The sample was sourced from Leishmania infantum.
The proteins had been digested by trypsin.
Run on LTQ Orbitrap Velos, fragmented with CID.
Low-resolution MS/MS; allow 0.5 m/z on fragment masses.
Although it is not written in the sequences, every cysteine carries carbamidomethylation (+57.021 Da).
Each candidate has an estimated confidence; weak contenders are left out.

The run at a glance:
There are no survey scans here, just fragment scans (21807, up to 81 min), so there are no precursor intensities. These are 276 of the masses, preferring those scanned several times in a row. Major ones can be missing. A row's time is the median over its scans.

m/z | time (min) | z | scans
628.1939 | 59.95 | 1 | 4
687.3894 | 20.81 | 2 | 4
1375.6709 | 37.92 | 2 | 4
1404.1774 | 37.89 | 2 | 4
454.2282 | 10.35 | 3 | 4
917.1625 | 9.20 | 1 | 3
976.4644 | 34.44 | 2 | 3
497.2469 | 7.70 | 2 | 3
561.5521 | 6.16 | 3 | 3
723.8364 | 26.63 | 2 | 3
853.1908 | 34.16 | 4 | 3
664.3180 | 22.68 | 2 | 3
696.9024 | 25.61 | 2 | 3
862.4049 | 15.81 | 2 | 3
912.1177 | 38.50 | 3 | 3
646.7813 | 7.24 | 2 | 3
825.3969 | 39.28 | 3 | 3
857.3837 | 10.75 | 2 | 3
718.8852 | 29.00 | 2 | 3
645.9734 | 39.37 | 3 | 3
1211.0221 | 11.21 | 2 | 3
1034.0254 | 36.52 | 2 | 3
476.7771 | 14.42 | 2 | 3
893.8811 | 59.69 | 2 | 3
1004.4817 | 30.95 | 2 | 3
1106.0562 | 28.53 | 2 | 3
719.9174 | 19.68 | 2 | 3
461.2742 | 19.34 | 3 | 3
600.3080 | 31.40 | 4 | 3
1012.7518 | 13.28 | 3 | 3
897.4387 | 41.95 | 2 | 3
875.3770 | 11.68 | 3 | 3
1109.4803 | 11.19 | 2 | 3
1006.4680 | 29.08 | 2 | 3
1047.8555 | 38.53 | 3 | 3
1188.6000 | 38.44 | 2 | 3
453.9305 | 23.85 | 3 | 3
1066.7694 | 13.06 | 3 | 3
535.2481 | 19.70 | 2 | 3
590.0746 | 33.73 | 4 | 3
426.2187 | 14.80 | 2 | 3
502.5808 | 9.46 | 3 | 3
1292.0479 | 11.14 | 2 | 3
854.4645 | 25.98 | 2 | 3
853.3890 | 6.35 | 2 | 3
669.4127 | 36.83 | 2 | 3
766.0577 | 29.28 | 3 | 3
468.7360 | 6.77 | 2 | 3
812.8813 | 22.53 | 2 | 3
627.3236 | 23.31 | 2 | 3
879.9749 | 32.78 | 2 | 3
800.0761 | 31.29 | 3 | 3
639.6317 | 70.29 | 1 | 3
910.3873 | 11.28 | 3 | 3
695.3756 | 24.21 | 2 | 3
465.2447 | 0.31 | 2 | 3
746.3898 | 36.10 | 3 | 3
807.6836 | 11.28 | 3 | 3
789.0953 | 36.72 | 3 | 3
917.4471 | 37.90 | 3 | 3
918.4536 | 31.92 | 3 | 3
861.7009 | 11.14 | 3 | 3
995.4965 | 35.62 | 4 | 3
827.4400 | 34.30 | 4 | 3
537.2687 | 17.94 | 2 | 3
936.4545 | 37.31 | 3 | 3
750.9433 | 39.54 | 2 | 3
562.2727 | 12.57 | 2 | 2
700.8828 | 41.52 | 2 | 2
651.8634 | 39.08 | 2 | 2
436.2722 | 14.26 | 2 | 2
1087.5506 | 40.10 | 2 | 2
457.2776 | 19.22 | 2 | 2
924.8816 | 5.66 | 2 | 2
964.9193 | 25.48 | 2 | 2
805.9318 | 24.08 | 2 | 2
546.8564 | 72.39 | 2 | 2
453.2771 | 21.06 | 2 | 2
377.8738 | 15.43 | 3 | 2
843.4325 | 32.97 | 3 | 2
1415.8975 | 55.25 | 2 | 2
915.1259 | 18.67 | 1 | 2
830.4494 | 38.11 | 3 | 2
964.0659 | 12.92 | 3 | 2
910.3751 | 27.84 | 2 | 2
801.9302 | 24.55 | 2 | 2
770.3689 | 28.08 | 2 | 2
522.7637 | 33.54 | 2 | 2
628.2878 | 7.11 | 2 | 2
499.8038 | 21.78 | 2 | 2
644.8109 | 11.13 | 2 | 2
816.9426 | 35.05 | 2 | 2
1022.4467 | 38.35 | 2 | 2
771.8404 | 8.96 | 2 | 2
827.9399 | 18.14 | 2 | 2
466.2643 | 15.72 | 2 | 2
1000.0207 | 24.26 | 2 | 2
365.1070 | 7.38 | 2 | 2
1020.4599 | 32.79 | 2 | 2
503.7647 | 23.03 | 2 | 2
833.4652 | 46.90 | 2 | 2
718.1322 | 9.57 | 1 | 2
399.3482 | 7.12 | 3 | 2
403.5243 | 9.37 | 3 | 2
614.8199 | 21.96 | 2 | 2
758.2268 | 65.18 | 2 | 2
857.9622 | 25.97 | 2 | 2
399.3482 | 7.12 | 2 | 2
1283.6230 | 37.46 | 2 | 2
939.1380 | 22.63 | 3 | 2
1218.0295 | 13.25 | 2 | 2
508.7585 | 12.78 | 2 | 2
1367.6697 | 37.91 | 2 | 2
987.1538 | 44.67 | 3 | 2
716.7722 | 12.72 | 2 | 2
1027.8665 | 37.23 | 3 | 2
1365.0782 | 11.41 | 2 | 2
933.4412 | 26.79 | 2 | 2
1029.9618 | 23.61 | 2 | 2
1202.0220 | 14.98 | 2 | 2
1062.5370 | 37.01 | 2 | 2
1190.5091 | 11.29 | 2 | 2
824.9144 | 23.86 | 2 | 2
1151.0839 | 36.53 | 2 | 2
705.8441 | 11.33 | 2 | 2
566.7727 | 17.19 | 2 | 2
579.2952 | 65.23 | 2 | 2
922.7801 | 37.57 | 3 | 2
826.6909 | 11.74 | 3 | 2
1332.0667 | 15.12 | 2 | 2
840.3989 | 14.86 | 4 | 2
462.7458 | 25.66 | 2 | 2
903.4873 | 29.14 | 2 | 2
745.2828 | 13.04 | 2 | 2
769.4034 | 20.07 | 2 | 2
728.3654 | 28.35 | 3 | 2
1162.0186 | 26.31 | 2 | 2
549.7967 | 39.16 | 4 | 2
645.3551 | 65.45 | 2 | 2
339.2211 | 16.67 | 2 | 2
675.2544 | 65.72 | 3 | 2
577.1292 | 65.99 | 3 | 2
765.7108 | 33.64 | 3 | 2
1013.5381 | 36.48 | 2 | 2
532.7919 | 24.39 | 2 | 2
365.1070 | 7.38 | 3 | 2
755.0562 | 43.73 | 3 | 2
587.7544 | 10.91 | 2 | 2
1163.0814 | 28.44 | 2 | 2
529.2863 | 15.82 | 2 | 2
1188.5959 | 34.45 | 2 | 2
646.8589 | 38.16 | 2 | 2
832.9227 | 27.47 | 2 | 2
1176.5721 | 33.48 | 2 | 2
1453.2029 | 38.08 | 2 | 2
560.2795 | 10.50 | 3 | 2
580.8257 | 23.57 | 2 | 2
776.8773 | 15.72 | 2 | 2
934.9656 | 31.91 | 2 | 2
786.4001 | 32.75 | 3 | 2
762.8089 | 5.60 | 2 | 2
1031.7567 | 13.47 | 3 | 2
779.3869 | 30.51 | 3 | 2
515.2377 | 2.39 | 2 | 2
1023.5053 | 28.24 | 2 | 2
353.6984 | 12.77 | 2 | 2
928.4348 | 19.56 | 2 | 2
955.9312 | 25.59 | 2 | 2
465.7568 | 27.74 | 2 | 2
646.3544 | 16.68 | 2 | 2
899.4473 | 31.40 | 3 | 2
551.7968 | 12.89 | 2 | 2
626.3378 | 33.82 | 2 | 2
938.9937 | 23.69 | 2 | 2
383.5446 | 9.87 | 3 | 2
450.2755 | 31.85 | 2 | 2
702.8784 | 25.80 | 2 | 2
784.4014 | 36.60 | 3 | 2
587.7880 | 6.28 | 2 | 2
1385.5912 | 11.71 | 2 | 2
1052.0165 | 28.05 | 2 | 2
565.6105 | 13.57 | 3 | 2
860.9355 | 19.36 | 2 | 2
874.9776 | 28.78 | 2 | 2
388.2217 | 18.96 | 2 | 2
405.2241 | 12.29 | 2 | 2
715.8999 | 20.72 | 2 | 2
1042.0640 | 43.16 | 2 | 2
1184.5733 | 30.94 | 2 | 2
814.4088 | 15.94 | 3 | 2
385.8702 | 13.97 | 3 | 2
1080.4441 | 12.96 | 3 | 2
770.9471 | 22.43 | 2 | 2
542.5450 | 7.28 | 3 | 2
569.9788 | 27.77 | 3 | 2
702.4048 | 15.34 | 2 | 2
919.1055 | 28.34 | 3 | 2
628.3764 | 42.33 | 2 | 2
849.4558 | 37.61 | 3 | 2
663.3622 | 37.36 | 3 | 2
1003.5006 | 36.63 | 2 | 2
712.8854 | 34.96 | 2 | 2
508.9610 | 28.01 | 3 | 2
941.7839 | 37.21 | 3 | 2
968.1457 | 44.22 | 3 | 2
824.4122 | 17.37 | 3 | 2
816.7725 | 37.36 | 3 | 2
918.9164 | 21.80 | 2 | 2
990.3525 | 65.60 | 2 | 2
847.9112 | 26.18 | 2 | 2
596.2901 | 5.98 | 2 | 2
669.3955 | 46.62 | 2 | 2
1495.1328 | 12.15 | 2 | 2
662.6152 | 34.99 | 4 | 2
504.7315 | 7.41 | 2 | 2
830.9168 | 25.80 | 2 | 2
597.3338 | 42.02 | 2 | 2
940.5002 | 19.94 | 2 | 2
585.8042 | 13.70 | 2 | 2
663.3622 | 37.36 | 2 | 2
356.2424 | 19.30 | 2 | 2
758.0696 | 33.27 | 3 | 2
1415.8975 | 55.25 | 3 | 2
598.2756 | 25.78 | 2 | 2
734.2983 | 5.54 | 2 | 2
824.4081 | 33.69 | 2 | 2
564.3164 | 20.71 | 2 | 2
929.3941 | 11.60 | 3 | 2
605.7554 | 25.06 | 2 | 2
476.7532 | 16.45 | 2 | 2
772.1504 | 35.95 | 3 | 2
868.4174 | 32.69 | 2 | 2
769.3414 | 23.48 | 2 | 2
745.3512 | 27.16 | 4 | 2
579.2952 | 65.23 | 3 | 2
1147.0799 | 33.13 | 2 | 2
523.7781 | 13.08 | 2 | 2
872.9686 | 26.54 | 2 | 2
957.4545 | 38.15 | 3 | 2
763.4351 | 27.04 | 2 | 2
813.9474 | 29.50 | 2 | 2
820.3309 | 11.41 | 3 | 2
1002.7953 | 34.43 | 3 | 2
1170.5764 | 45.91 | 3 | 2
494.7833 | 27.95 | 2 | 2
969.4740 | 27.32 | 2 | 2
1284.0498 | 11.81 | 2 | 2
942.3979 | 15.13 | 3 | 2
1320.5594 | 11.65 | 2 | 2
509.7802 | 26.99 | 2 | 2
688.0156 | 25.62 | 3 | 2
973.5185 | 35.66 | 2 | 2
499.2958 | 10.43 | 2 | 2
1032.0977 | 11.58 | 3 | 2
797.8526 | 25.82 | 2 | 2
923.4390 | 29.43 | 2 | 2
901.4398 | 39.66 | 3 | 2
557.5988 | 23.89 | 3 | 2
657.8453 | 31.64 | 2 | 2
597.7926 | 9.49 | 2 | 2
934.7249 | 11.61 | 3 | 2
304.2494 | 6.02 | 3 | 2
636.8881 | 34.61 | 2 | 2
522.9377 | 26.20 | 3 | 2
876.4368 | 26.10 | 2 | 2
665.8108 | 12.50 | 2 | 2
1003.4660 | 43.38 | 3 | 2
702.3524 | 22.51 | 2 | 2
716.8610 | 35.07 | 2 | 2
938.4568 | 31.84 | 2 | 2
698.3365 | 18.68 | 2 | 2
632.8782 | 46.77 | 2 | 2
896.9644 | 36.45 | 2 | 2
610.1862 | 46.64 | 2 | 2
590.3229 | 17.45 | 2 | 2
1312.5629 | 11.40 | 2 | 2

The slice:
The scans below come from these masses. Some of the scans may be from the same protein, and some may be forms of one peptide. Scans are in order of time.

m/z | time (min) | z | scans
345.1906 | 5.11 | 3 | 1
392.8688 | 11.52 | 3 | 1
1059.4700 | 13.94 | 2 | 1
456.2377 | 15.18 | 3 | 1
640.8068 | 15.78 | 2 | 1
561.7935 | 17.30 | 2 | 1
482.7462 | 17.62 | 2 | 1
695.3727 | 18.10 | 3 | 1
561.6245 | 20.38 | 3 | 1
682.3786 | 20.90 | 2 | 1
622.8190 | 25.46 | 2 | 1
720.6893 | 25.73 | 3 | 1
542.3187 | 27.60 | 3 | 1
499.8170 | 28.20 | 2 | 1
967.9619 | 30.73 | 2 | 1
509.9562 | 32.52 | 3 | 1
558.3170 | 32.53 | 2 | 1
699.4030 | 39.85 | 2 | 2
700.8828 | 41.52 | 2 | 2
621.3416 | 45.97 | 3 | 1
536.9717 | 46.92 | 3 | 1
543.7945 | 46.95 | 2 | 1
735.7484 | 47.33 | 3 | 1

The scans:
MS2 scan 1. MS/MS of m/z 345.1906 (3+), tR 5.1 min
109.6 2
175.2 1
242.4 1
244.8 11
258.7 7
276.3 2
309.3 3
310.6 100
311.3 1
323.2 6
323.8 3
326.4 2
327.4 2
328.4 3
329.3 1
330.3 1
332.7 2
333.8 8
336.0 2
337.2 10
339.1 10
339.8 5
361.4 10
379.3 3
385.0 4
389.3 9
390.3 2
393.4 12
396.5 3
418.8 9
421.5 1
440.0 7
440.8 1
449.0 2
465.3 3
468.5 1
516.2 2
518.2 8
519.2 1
Fragment assignments:
389.3,y3 +LTR
518.2,y4 +E
328.4,y5++ +H
385.0,y6++ +I
379.3,b3 +HQI
258.7,b4++ +H
323.2,b5++ +E
390.3,y3 iso1
519.2,y4 iso1
Best match: HQIHELTR (prob. 0.99)

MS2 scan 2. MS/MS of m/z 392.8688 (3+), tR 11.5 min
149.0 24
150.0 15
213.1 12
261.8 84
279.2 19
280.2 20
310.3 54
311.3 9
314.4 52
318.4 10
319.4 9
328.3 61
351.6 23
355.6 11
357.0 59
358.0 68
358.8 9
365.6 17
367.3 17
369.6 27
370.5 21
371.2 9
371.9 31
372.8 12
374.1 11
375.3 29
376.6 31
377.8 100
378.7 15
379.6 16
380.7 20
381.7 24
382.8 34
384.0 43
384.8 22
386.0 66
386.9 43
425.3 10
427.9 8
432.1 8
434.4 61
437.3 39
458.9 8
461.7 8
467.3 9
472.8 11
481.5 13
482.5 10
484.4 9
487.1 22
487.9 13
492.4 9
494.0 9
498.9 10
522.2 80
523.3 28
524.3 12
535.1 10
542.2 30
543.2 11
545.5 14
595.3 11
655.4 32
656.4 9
Fragment assignments:
310.3,y2 +YK
522.2,y4 +PD
261.8,y4++
318.4,y5++ +L
545.5,y10++
542.2,b6
655.4,b7 +L
328.3,b7++
376.6,b8++ +P
434.4,b9++ +D
425.3,y3 or b9-H2O++
523.3,y4 iso1
543.2,b6 iso1
656.4,b7 iso1
Best match: SGKPGDLPDYK (prob. 0.99)

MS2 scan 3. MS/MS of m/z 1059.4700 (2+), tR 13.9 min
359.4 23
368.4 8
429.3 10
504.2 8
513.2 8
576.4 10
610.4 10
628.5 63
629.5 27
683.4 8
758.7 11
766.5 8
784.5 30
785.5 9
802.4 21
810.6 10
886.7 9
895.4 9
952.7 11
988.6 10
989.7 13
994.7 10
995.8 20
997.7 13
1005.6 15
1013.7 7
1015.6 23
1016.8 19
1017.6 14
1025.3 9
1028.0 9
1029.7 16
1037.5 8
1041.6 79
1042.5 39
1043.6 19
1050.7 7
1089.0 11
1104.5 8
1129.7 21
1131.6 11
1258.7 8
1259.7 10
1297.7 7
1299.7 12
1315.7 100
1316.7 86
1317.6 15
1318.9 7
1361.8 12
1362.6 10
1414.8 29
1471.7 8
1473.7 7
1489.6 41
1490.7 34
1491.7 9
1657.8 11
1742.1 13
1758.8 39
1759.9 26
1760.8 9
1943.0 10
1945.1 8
Fragment assignments:
359.4,y3 +PSR
628.5,y6 +PAT
886.7,y8 +EE
1129.7,y10 +DQ
1258.7,y11 +E
1315.7,y12 +G
1414.8,y13 +V
802.4,b9
988.6,b11 +GE
1489.6,b15
1657.8,b17 +PA
1758.8,b18 +T
1943.0,b20 +PS
610.4,y6-H2O
1297.7,y12-H2O
784.5,b9-H2O
1471.7,b15-H2O
629.5,y6 iso1
785.5,b9-H2O iso1
1316.7,y12 iso1
1490.7,b15 iso1
1759.9,b18 iso1
Best match: GASAEESAVGEDQEEPATPSR at M+1 (prob. 0.99)

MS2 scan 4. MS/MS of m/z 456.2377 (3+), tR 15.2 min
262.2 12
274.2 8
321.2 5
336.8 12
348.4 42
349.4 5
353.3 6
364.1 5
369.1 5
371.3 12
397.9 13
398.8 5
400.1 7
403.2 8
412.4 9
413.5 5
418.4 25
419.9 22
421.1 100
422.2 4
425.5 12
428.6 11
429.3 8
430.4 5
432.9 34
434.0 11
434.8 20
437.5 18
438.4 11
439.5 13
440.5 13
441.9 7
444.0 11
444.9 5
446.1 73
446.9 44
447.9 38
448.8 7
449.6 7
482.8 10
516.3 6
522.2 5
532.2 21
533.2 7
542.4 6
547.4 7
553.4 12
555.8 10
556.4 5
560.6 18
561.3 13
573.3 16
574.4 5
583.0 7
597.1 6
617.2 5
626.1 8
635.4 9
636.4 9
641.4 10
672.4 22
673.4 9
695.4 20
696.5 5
Fragment assignments:
274.2,y2 +VR
403.2,y3 +E
532.2,y4 +E
695.4,y5 +Y
348.4,y5++
397.9,y6++ +V
573.3,b5
672.4,b6 +V
336.8,b6++
418.4,b7++ +Y
482.8,b8++ +E
547.4,b9++ +E
533.2,y4 iso1
574.4,b5 iso1
673.4,b6 iso1
696.5,y5 iso1
Best match: RISSEVYEEVR (prob. 0.99)

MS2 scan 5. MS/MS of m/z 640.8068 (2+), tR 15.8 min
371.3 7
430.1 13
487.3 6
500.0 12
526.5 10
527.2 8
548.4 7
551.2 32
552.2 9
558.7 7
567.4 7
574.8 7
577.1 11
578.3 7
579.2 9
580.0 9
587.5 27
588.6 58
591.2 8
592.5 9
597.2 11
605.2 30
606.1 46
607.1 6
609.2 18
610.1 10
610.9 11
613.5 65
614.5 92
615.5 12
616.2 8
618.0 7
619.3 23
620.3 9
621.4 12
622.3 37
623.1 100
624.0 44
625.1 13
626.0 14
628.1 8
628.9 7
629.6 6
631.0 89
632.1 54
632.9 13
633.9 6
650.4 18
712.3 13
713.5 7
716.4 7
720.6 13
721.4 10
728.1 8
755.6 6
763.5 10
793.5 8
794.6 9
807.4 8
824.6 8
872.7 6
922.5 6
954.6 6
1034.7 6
Fragment assignments:
551.2,y5
650.4,y6 +V
763.5,y7 +L
500.0,b4-H2O
712.3,b6-H2O
552.2,y5 iso1
713.5,b6-H2O iso1
Best match: EVCELVDSTTK (prob. 0.90)

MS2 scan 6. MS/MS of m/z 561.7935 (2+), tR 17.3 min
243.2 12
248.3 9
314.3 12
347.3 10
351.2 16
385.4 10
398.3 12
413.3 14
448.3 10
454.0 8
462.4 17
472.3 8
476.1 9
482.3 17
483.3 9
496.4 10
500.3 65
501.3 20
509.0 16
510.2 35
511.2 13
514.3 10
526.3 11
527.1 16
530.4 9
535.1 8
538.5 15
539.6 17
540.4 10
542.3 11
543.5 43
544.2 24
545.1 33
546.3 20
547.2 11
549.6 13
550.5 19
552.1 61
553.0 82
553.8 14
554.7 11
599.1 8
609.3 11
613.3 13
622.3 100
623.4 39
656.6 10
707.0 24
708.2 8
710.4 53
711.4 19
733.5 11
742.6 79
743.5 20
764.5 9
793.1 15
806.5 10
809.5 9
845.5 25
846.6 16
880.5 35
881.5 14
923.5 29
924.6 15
Fragment assignments:
347.3,y3 +GDR
510.2,y4 +Y
609.3,y5 +V
710.4,y6 +T
809.5,y7 +V
880.5,y8 +A
243.2,b2 +LE
314.3,b3 +A
413.3,b4 +V
514.3,b5 +T
613.3,b6 +V
385.4,a4
553.0,p-H2O++
511.2,y4 iso1
711.4,y6 iso1
881.5,y8 iso1
Best match: LEAVTVYGDR (prob. 0.90)

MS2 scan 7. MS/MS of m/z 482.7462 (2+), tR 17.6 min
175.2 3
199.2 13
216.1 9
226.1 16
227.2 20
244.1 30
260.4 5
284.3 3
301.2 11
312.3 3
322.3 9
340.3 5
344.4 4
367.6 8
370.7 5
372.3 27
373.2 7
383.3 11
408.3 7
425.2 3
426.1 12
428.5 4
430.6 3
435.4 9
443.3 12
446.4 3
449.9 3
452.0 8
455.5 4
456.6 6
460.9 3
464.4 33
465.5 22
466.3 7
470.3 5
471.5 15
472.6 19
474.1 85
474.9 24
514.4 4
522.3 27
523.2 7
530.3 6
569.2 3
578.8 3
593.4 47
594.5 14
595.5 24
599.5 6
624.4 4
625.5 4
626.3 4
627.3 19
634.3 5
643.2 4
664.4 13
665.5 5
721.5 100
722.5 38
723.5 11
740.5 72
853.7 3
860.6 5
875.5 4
Fragment assignments:
175.2,y1 +R
322.3,y2 +F
435.4,y3 +L
522.3,y4 +S
593.4,y5 +A
664.4,y6 +A
721.5,y7 +G
244.1,b2 +NE
301.2,b3 +G
372.3,b4 +A
443.3,b5 +A
530.3,b6 +S
226.1,b2-H2O
227.2,b2-NH3
425.2,b5-H2O
626.3,b7-NH3
216.1,a2
426.1,y8++ or b5-NH3
474.1,p-H2O++
373.2,b4 iso1
523.2,y4 iso1
594.5,y5 iso1
665.5,y6 iso1
722.5,y7 iso1
Best match: NEGAASLFR (prob. 0.99)

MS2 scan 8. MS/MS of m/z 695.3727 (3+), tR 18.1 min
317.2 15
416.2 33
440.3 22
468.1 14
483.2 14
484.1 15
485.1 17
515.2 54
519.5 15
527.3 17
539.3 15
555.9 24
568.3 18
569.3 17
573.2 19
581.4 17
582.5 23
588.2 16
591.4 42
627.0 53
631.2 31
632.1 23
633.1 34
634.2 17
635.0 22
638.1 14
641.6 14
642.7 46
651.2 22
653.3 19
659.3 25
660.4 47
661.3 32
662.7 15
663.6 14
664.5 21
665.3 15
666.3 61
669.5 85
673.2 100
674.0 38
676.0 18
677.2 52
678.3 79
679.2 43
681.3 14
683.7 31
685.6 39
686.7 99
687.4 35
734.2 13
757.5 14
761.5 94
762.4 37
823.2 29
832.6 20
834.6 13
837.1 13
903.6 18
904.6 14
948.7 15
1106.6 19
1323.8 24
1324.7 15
Fragment assignments:
440.3,y4
527.3,y5 +S
664.5,y6 +H
761.5,y7 +P
832.6,y8 +A
903.6,y9 +A
416.2,y13+++
573.2,y18+++
568.3,b5
555.9,b11++
591.4,b12++ +A
627.0,b13++ +A
1323.8,b14 +A
662.7,b14++
823.2,b17++ +PHS
582.5,b12-H2O++
653.3,b14-H2O++
762.4,y7 iso1
1324.7,b14 iso1
Best match: RNPLSPSSSLAAAAPHSPPAR (prob. 0.90)

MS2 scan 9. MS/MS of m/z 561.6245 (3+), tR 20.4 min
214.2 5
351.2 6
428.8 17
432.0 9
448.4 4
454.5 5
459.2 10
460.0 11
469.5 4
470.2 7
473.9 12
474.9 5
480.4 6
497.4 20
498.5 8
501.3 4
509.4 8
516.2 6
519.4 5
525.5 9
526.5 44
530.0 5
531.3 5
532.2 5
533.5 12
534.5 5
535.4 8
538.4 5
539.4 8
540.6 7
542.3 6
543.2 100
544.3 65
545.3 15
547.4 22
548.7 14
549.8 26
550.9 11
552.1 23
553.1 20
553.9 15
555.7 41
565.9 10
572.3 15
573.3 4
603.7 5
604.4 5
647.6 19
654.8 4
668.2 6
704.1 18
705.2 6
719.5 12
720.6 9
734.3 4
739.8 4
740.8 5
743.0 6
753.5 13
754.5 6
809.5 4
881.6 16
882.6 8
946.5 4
Fragment assignments:
459.2,y4
572.3,y5 +L
719.5,y6 +F
428.8,y7++ +H
497.4,y8++ +H
565.9,y9++ +H
647.6,y10++ +Y
432.0,y10+++
704.1,y11++ +L
473.9,b7-H2O++
547.4,b8-H2O++
555.7,p-H2O+++
573.3,y5 iso1
Best match: EFLYHHHFLQVGR (prob. 0.99)

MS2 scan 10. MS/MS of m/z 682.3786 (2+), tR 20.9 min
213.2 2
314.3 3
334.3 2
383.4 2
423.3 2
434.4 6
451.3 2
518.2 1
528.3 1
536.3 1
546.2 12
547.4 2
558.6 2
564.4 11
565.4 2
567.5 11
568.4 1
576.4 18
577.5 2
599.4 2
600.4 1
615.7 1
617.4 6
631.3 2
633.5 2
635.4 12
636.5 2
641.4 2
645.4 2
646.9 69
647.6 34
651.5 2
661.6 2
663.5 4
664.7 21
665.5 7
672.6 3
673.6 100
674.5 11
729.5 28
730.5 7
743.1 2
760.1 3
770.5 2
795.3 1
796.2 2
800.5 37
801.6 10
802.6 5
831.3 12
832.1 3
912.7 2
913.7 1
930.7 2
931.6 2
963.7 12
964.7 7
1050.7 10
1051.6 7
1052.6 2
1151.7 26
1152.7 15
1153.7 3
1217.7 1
Fragment assignments:
434.4,y4
729.5,y7 +PVV
800.5,y8 +A
963.7,y9 +Y
1050.7,y10 +S
1151.7,y11 +T
576.4,y11++
314.3,b3 +VLT
564.4,b5 +SY
635.4,b6 +A
930.7,b9 +PVV
1217.7,b12 +SAE
567.5,y11-H2O++
383.4,b4-H2O
617.4,b6-H2O
673.6,p-H2O++
565.4,b5 iso1
636.5,b6 iso1
730.5,y7 iso1
801.6,y8 iso1
931.6,b9 iso1
964.7,y9 iso1
1051.6,y10 iso1
1152.7,y11 iso1
Best match: VLTSYAPVVSAEK (prob. 0.99)

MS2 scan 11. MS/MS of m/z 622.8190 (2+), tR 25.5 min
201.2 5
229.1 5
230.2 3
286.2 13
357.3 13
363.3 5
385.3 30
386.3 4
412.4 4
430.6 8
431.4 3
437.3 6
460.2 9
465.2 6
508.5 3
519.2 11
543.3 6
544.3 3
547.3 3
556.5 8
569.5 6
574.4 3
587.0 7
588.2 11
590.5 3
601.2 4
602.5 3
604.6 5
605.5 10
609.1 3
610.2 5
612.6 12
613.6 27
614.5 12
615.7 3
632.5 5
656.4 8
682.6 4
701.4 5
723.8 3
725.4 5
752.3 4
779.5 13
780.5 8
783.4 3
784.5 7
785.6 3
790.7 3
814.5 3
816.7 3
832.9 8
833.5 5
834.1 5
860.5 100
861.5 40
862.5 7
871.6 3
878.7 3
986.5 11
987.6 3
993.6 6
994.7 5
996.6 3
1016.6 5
Fragment assignments:
363.3,y3 +DTK
519.2,y5 +GV
632.5,y6 +L
779.5,y7 +F
993.6,y9 +DV
465.2,b4
725.4,b6 +FL
996.6,b9 +GVD
860.5,y8-H2O
437.3,a4
613.6,p-H2O++
861.5,y8-H2O iso1
994.7,y9 iso1
Best match: YSDVFLGVDTK at M+1 (prob. 0.99)

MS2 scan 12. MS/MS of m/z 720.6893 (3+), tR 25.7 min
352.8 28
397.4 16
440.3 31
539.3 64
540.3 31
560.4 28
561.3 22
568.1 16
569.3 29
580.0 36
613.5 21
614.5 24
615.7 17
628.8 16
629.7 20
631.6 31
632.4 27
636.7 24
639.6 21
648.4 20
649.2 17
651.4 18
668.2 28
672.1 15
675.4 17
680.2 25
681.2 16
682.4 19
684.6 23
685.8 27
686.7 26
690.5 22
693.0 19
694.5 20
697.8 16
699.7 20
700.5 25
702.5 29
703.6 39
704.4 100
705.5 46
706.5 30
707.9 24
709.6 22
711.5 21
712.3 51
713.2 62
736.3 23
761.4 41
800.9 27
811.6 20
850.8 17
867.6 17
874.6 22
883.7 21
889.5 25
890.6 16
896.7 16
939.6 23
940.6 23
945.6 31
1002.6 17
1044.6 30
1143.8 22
Fragment assignments:
704.4,y6
352.8,y6++
580.0,y10++
636.7,y11++ +L
700.5,y12++ +Q
690.5,b7
761.4,b8 +A
889.5,b9 +Q
1002.6,b10 +L
705.5,y6 iso1
890.6,b9 iso1
Best match: SSTSVVEAQLPEEVPEGM(ox)VR (prob. 0.90)

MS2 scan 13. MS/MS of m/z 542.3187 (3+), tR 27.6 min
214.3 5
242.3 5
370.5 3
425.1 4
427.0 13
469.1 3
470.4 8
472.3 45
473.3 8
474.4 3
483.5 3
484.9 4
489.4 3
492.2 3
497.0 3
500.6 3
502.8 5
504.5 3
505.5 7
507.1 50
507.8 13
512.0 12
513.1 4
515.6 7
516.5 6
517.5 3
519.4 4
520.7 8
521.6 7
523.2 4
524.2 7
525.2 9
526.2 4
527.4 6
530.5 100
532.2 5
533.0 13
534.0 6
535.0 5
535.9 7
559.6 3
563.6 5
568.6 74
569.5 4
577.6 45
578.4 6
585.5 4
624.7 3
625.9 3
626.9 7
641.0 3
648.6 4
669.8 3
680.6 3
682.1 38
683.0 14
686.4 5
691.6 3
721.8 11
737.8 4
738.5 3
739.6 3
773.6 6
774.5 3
Fragment assignments:
472.3,y4
686.4,y6 +TI
773.6,y7 +S
525.2,b5
427.0,b8++ +TLL
470.4,b9++ +S
577.6,b11++ +TI
512.0,b10-H2O++
568.6,b11-H2O++
473.3,y4 iso1
774.5,y7 iso1
Best match: RLPTGTLLSTIPEAR (prob. 0.85)

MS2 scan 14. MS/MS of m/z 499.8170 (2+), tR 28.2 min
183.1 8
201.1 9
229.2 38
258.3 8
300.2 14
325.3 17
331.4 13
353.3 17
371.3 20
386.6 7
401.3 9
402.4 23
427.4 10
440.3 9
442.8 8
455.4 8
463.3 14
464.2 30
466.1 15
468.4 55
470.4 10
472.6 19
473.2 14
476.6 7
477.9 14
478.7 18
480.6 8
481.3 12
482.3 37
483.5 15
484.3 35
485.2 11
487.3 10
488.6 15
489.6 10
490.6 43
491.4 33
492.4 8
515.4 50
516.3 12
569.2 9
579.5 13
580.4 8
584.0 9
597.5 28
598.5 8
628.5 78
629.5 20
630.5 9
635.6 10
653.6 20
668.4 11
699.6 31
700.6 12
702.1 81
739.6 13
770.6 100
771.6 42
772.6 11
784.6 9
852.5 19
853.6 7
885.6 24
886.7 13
Fragment assignments:
331.4,y3 +AIK
402.4,y4 +A
515.4,y5 +I
258.3,y5++
628.5,y6 +L
699.6,y7 +A
770.6,y8 +A
885.6,y9 +D
229.2,b2 +ID
300.2,b3 +A
371.3,b4 +A
484.3,b5 +L
597.5,b6 +I
668.4,b7 +A
739.6,b8 +A
852.5,b9 +I
353.3,b4-H2O
579.5,b6-H2O
201.1,a2
490.6,p-H2O++
485.2,b5 iso1
516.3,y5 iso1
598.5,b6 iso1
629.5,y6 iso1
700.6,y7 iso1
771.6,y8 iso1
853.6,b9 iso1
886.7,y9 iso1
Best match: IDAALIAAIK (prob. 0.99)

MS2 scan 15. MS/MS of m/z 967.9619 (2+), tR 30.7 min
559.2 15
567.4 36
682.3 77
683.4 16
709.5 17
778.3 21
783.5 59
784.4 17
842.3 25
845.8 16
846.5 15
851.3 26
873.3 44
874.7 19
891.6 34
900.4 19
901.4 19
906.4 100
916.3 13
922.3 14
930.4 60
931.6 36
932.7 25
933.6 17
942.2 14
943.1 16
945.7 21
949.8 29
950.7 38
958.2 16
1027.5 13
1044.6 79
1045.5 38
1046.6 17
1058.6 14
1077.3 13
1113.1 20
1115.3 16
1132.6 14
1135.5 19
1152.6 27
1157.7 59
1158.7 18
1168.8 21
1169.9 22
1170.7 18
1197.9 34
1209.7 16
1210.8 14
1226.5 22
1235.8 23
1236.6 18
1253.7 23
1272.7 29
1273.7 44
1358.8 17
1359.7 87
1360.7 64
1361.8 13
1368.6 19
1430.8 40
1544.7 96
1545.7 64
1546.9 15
Fragment assignments:
567.4,y5
682.3,y6 +N(deam)
783.5,y7 +T
930.4,y8 +F
1044.6,y9 +N
1157.7,y10 +L
1272.7,y11 +D
1359.7,y12 +S
1430.8,y13 +A
1544.7,y14 +N
778.3,b8
891.6,b9 +L
1152.6,b11 +NF
1253.7,b12 +T
1368.6,b13 +N(deam)
1027.5,y9-NH3
559.2,b6-NH3
683.4,y6 iso1
784.4,y7 iso1
931.6,y8 iso1
1045.5,y9 iso1
1158.7,y10 iso1
1360.7,y12 iso1
1545.7,y14 iso1
Best match: YAGVNASDLNFTN(deam)GSYLK (prob. 0.99)

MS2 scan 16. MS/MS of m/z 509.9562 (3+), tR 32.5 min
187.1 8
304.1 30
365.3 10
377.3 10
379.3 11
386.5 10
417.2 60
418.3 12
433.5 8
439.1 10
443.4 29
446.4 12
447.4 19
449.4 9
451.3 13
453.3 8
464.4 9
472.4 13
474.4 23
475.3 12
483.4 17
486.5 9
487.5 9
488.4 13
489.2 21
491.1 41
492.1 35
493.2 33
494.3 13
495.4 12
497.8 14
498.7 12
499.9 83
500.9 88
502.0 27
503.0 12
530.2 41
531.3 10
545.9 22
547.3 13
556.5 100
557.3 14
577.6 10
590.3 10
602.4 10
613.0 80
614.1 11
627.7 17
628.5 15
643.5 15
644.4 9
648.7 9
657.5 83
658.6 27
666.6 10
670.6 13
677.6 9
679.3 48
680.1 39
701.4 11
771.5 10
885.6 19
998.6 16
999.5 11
Fragment assignments:
304.1,y2 +ER
417.2,y3 +L
530.2,y4 +L
643.5,y5 +L
771.5,y7 +GA
679.3,y15++
379.3,b10++
885.6,b12 +GA
998.6,b13 +L
499.9,b13++
556.5,b14++ +L
613.0,b15++ +L
677.6,b16++ +E
418.3,y3 iso1
531.3,y4 iso1
999.5,b13 iso1
Best match: AVGGGTGSGLGALLLER (prob. 0.99)

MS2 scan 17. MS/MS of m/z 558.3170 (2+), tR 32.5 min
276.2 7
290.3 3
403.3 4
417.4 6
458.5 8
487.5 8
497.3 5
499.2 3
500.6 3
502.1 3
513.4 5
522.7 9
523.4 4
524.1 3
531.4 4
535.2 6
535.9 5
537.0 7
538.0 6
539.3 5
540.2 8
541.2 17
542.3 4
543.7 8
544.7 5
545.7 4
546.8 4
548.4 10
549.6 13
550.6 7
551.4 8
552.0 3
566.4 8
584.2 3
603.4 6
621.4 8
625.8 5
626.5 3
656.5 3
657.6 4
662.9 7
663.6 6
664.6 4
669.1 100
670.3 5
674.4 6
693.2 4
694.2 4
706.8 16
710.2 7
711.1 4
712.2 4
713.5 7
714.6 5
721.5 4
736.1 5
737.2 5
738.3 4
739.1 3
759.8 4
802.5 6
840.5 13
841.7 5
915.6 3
Fragment assignments:
417.4,y3 +ELR
603.4,y4 +W
674.4,y5 +A
513.4,b5
549.6,p-H2O++
Best match: SLLQAWELR (prob. 0.70); or AQLEELRQK at M+1 (prob. 0.05)

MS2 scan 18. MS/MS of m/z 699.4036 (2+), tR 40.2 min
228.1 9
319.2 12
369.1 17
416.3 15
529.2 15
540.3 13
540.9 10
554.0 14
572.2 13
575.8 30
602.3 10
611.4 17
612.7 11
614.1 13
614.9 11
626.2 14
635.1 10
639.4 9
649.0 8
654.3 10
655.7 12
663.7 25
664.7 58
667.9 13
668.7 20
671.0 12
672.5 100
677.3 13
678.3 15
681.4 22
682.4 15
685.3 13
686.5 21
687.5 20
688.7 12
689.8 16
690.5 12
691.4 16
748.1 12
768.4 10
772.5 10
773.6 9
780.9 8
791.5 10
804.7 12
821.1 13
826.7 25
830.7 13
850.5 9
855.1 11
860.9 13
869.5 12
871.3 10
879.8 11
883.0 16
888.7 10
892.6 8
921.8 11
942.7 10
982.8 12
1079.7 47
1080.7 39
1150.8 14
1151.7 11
Fragment assignments:
826.7,y8
982.8,y10 +GV
1079.7,y11 +P
1150.8,y12 +A
575.8,y12++
319.2,b3 +SCA
572.2,b6 +PGV
685.3,b7 +I
869.5,b9 +AI
416.3,y4 or b4
690.5,p-H2O++
1080.7,y11 iso1
1151.7,y12 iso1
Best match: SCAPGVIAIILAGR (prob. 0.99)

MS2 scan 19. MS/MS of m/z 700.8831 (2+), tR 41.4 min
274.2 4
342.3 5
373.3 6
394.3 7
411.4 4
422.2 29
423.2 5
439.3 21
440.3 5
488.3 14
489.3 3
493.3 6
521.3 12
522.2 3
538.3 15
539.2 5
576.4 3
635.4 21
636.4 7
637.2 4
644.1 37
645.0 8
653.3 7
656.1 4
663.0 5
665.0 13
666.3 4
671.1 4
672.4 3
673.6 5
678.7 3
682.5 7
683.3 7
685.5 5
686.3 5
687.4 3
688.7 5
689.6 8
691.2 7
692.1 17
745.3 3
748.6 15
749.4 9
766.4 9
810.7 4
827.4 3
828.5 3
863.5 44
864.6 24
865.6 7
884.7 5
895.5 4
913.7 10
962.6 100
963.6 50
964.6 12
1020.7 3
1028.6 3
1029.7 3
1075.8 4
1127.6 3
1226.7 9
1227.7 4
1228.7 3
Fragment assignments:
274.2,y2 +VR
373.3,y3 +V
488.3,y4 +D
635.4,y5 +F
748.6,y6 +L
863.5,y7 +D
962.6,y8 +V
1075.8,y9 +I
644.1,y11++ +PN
439.3,b5
538.3,b6 +V
653.3,b7 +D
766.4,b8 +L
913.7,b9 +F
1028.6,b10 +D
1127.6,b11 +V
1226.7,b12 +V
422.2,b5-NH3
521.3,b6-NH3
895.5,b9-H2O
411.4,a5
692.1,p-H2O++
423.2,b5-NH3 iso1
440.3,b5 iso1
489.3,y4 iso1
522.2,b6-NH3 iso1
539.2,b6 iso1
864.6,y7 iso1
963.6,y8 iso1
1227.7,b12 iso1
Best match: GGPNIVDLFDVVR (prob. 0.99)

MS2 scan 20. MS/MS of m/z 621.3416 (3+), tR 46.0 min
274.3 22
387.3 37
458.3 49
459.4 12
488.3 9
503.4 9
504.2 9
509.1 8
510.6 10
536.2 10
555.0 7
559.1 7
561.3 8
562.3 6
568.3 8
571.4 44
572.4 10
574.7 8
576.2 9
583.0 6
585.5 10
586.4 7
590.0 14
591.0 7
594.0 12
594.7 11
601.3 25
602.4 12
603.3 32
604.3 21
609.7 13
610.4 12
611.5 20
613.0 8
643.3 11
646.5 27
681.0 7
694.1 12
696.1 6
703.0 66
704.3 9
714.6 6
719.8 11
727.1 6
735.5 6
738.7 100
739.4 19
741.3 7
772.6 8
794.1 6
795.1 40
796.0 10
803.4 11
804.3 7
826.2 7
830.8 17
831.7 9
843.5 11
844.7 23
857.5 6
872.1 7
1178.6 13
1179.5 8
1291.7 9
Fragment assignments:
387.3,y3 +LVR
458.3,y4 +A
571.4,y5 +L
510.6,y9++
610.4,y11++ +EA
830.8,y15++
643.3,b6
772.6,b7 +E
843.5,b8 +A
561.3,b10++ +YD
1178.6,b11 +G
590.0,b11++
1291.7,b12 +L
646.5,b12++
703.0,b13++ +L
738.7,b14++ +A
844.7,b16++ +LV
872.1,y16-H2O++
694.1,b13-H2O++
274.3,y2 or b3
795.1,y14++ or b15++
459.4,y4 iso1
572.4,y5 iso1
1179.5,b11 iso1
Best match: TTAQLQEAYDGLLALVR (prob. 0.99)

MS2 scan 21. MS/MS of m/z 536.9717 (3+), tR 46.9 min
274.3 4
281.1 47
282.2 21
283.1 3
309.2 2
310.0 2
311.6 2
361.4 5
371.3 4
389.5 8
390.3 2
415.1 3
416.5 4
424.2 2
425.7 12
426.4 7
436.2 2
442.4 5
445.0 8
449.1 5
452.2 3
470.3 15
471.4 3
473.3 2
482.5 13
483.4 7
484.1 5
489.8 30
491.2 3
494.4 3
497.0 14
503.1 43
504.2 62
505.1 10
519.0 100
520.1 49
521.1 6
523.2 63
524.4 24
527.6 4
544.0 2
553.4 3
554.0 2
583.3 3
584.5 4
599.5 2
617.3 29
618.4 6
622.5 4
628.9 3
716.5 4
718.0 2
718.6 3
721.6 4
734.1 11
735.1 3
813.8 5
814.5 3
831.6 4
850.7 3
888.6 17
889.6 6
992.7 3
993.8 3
Fragment assignments:
274.3,y2 +VR
504.2,y4 +DD
617.3,y5 +L
716.5,y6 +V
888.6,y8 +GD
494.4,y9++ +V
628.9,y12++ +AVV
734.1,y14++ +PI
424.2,b5
523.2,b6 +V
622.5,b7 +V
721.6,b8 +V
497.0,b11++ +GDV
505.1,y4 iso1
524.4,b6 iso1
618.4,y5 iso1
889.6,y8 iso1
Best match: AAPIAVVVGDVLDDVR (prob. 0.99)

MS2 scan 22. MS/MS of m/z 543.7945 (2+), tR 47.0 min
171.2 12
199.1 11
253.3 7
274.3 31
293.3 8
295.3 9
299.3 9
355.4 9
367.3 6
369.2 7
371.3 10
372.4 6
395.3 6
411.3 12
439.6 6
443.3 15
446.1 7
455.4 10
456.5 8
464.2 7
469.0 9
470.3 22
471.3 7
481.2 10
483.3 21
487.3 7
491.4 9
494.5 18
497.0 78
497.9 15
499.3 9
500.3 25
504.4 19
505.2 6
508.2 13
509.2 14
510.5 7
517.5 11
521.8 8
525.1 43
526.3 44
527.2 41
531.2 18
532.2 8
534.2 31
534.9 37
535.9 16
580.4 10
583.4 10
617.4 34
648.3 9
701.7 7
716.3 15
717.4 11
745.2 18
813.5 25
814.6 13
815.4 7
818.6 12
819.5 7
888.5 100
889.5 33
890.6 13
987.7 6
Against scan 21, this peptide measures about 522.32 Da lighter. Shared peaks include that scan's y2, y4, y5, y6, y8 and y9++. Shifted by that mass: scan 21's b8 to 199.1 (b2 here).
Fragment assignments:
274.3,y2 +VR
504.4,y4 +DD
617.4,y5 +L
716.3,y6 +V
888.5,y8 +GD
987.7,y9 +V
494.5,y9++
199.1,b2 +VV
371.3,b4 +GD
470.3,b5 +V
583.4,b6 +L
813.5,b8 +DD
487.3,y4-NH3
171.2,a2
534.9,p-H2O++
471.3,b5 iso1
505.2,y4 iso1
814.6,b8 iso1
889.5,y8 iso1
Best match: VVGDVLDDVR (prob. 0.99)

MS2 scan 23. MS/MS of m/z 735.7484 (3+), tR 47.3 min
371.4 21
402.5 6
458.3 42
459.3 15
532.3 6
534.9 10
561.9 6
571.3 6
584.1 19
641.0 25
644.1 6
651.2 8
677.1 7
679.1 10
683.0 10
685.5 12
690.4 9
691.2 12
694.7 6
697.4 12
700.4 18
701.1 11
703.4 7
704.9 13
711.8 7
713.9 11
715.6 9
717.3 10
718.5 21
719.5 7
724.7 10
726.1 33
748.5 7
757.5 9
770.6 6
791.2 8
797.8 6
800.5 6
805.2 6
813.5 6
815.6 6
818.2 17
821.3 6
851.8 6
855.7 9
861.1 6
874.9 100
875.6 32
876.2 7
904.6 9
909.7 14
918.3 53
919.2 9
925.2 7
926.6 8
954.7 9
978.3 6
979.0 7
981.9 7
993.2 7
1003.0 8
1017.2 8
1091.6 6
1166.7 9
Fragment assignments:
371.4,y3 +PVR
458.3,y4 +S
571.3,y5 +I
685.5,y6 +N
813.5,y7 +Q
926.6,y8 +L
726.1,y14++
1166.7,b13
584.1,b13++
818.2,b17++
874.9,b18++ +I
918.3,y18++ or b19++
459.3,y4 iso1
Best match: IGEATDPAVAAAVLLQNISPVR (prob. 0.90)

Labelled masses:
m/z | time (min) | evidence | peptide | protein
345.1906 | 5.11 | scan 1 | HQIHELTR | Probable eukaryotic initiation factor 4A (A0A6L0XLA9)
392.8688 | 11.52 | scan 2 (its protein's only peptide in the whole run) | SGKPGDLPDYK | Hypothetical_protein_-_conserved (A0A6L0WIC7) (rests on one peptide)
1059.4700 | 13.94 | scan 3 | GASAEESAVGEDQEEPATPSR at M+1 | MIZ/SP-RING_zinc_finger_containing_protein_-_putative (A0A6L0XLB3)
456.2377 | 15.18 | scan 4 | RISSEVYEEVR | Histone H4 (A0A6L0X1D9)
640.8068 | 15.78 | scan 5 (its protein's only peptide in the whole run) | EVCELVDSTTK | Multifunctional fusion protein (A4HRT1) (rests on one peptide)
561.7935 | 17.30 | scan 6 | LEAVTVYGDR | Domain_of_uncharacterized_function_(DUF4139)_-_pu tative (A0A6L0XL00)
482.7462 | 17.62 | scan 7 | NEGAASLFR | ADP/ATP translocase (A0A6L0X8Y3)
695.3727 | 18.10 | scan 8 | RNPLSPSSSLAAAAPHSPPAR | Hypothetical_protein_-_conserved (A0A6L0WUC5)
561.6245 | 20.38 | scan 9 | EFLYHHHFLQVGR | Probable eukaryotic initiation factor 4A (A0A6L0XLA9)
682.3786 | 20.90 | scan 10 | VLTSYAPVVSAEK | Tubulin alpha chain (E9AGK7)
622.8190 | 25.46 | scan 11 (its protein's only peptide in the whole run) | YSDVFLGVDTK at M+1 | non-specific serine/threonine protein kinase (A0A6L0Y0Q9) (rests on one peptide)
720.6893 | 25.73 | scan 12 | SSTSVVEAQLPEEVPEGM(ox)VR | Oxidoreductase_-_putative (A0A6L0Y2L2)
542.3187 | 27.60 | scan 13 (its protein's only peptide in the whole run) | RLPTGTLLSTIPEAR | 2-oxoisovalerate dehydrogenase subunit alpha (A0A6L0XNG6) (rests on one peptide)
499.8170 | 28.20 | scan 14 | IDAALIAAIK | 60S ribosomal protein L6 (A0A6L0WWK5)
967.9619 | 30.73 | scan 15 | YAGVNASDLNFTN(deam)GSYLK | Oxidoreductase_-_putative (A0A6L0Y2L2)
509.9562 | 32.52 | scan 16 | AVGGGTGSGLGALLLER | Tubulin alpha chain (E9AGK7)
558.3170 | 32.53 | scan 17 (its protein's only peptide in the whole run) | SLLQAWELR (uncertain) | Small ribosomal subunit protein mS29 (A4HV48), if the peptide is right (rests on one peptide)
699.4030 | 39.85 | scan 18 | SCAPGVIAIILAGR | 60S ribosomal protein L6 (A0A6L0WWK5)
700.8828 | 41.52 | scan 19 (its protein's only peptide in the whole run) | GGPNIVDLFDVVR | non-specific serine/threonine protein kinase (A0A6L0Y0Q9) (rests on one peptide)
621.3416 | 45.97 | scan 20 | TTAQLQEAYDGLLALVR | MIZ/SP-RING_zinc_finger_containing_protein_-_putative (A0A6L0XLB3)
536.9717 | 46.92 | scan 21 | AAPIAVVVGDVLDDVR | 60S_ribosomal_protein_L18_-_putative (A0A6L0XU90)
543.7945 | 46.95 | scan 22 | VVGDVLDDVR | 60S_ribosomal_protein_L18_-_putative (A0A6L0XU90)
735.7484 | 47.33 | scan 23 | IGEATDPAVAAAVLLQNISPVR | Domain_of_uncharacterized_function_(DUF4139)_-_pu tative (A0A6L0XL00)

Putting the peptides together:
- Scans 1 and 9: 2 peptides of Probable eukaryotic initiation factor 4A (LINF_320009100, A0A6L0XLA9). These scans cover residues 253-260 and 342-354 of its 614 residues.
- Scans 3 and 20: 2 peptides of MIZ/SP-RING_zinc_finger_containing_protein_-_putative (LINF_290033000, A0A6L0XLB3). These scans cover residues 24-40 and 356-376 of its 402 residues.
- Scans 6 and 23: 2 peptides of Domain_of_uncharacterized_function_(DUF4139)_-_pu tative (LINF_300014900, A0A6L0XL00). These scans cover residues 10-19 and 58-79 of its 579 residues.
- Scans 10 and 16: 2 peptides of Tubulin alpha chain (LINJ_13_1460, E9AGK7). These scans cover residues 179-195 and 307-319 of its 490 residues.
- Scans 11 and 19: 2 peptides of non-specific serine/threonine protein kinase (LINF_350022200, A0A6L0Y0Q9). These scans cover residues 56-66 and 96-108 of its 372 residues.
- Scans 12 and 15: 2 peptides of Oxidoreductase_-_putative (LINF_360050900, A0A6L0Y2L2). These scans cover residues 21-40 and 45-62 of its 340 residues.
- Scans 14 and 18: 2 peptides of 60S ribosomal protein L6 (LINF_150018200, A0A6L0WWK5). These scans cover residues 32-45 and 157-166 of its 195 residues.
- Scans 21 and 22: 2 peptides of 60S_ribosomal_protein_L18_-_putative (LINF_130010500, A0A6L0XU90). These scans cover residues 83-98 of its 198 residues.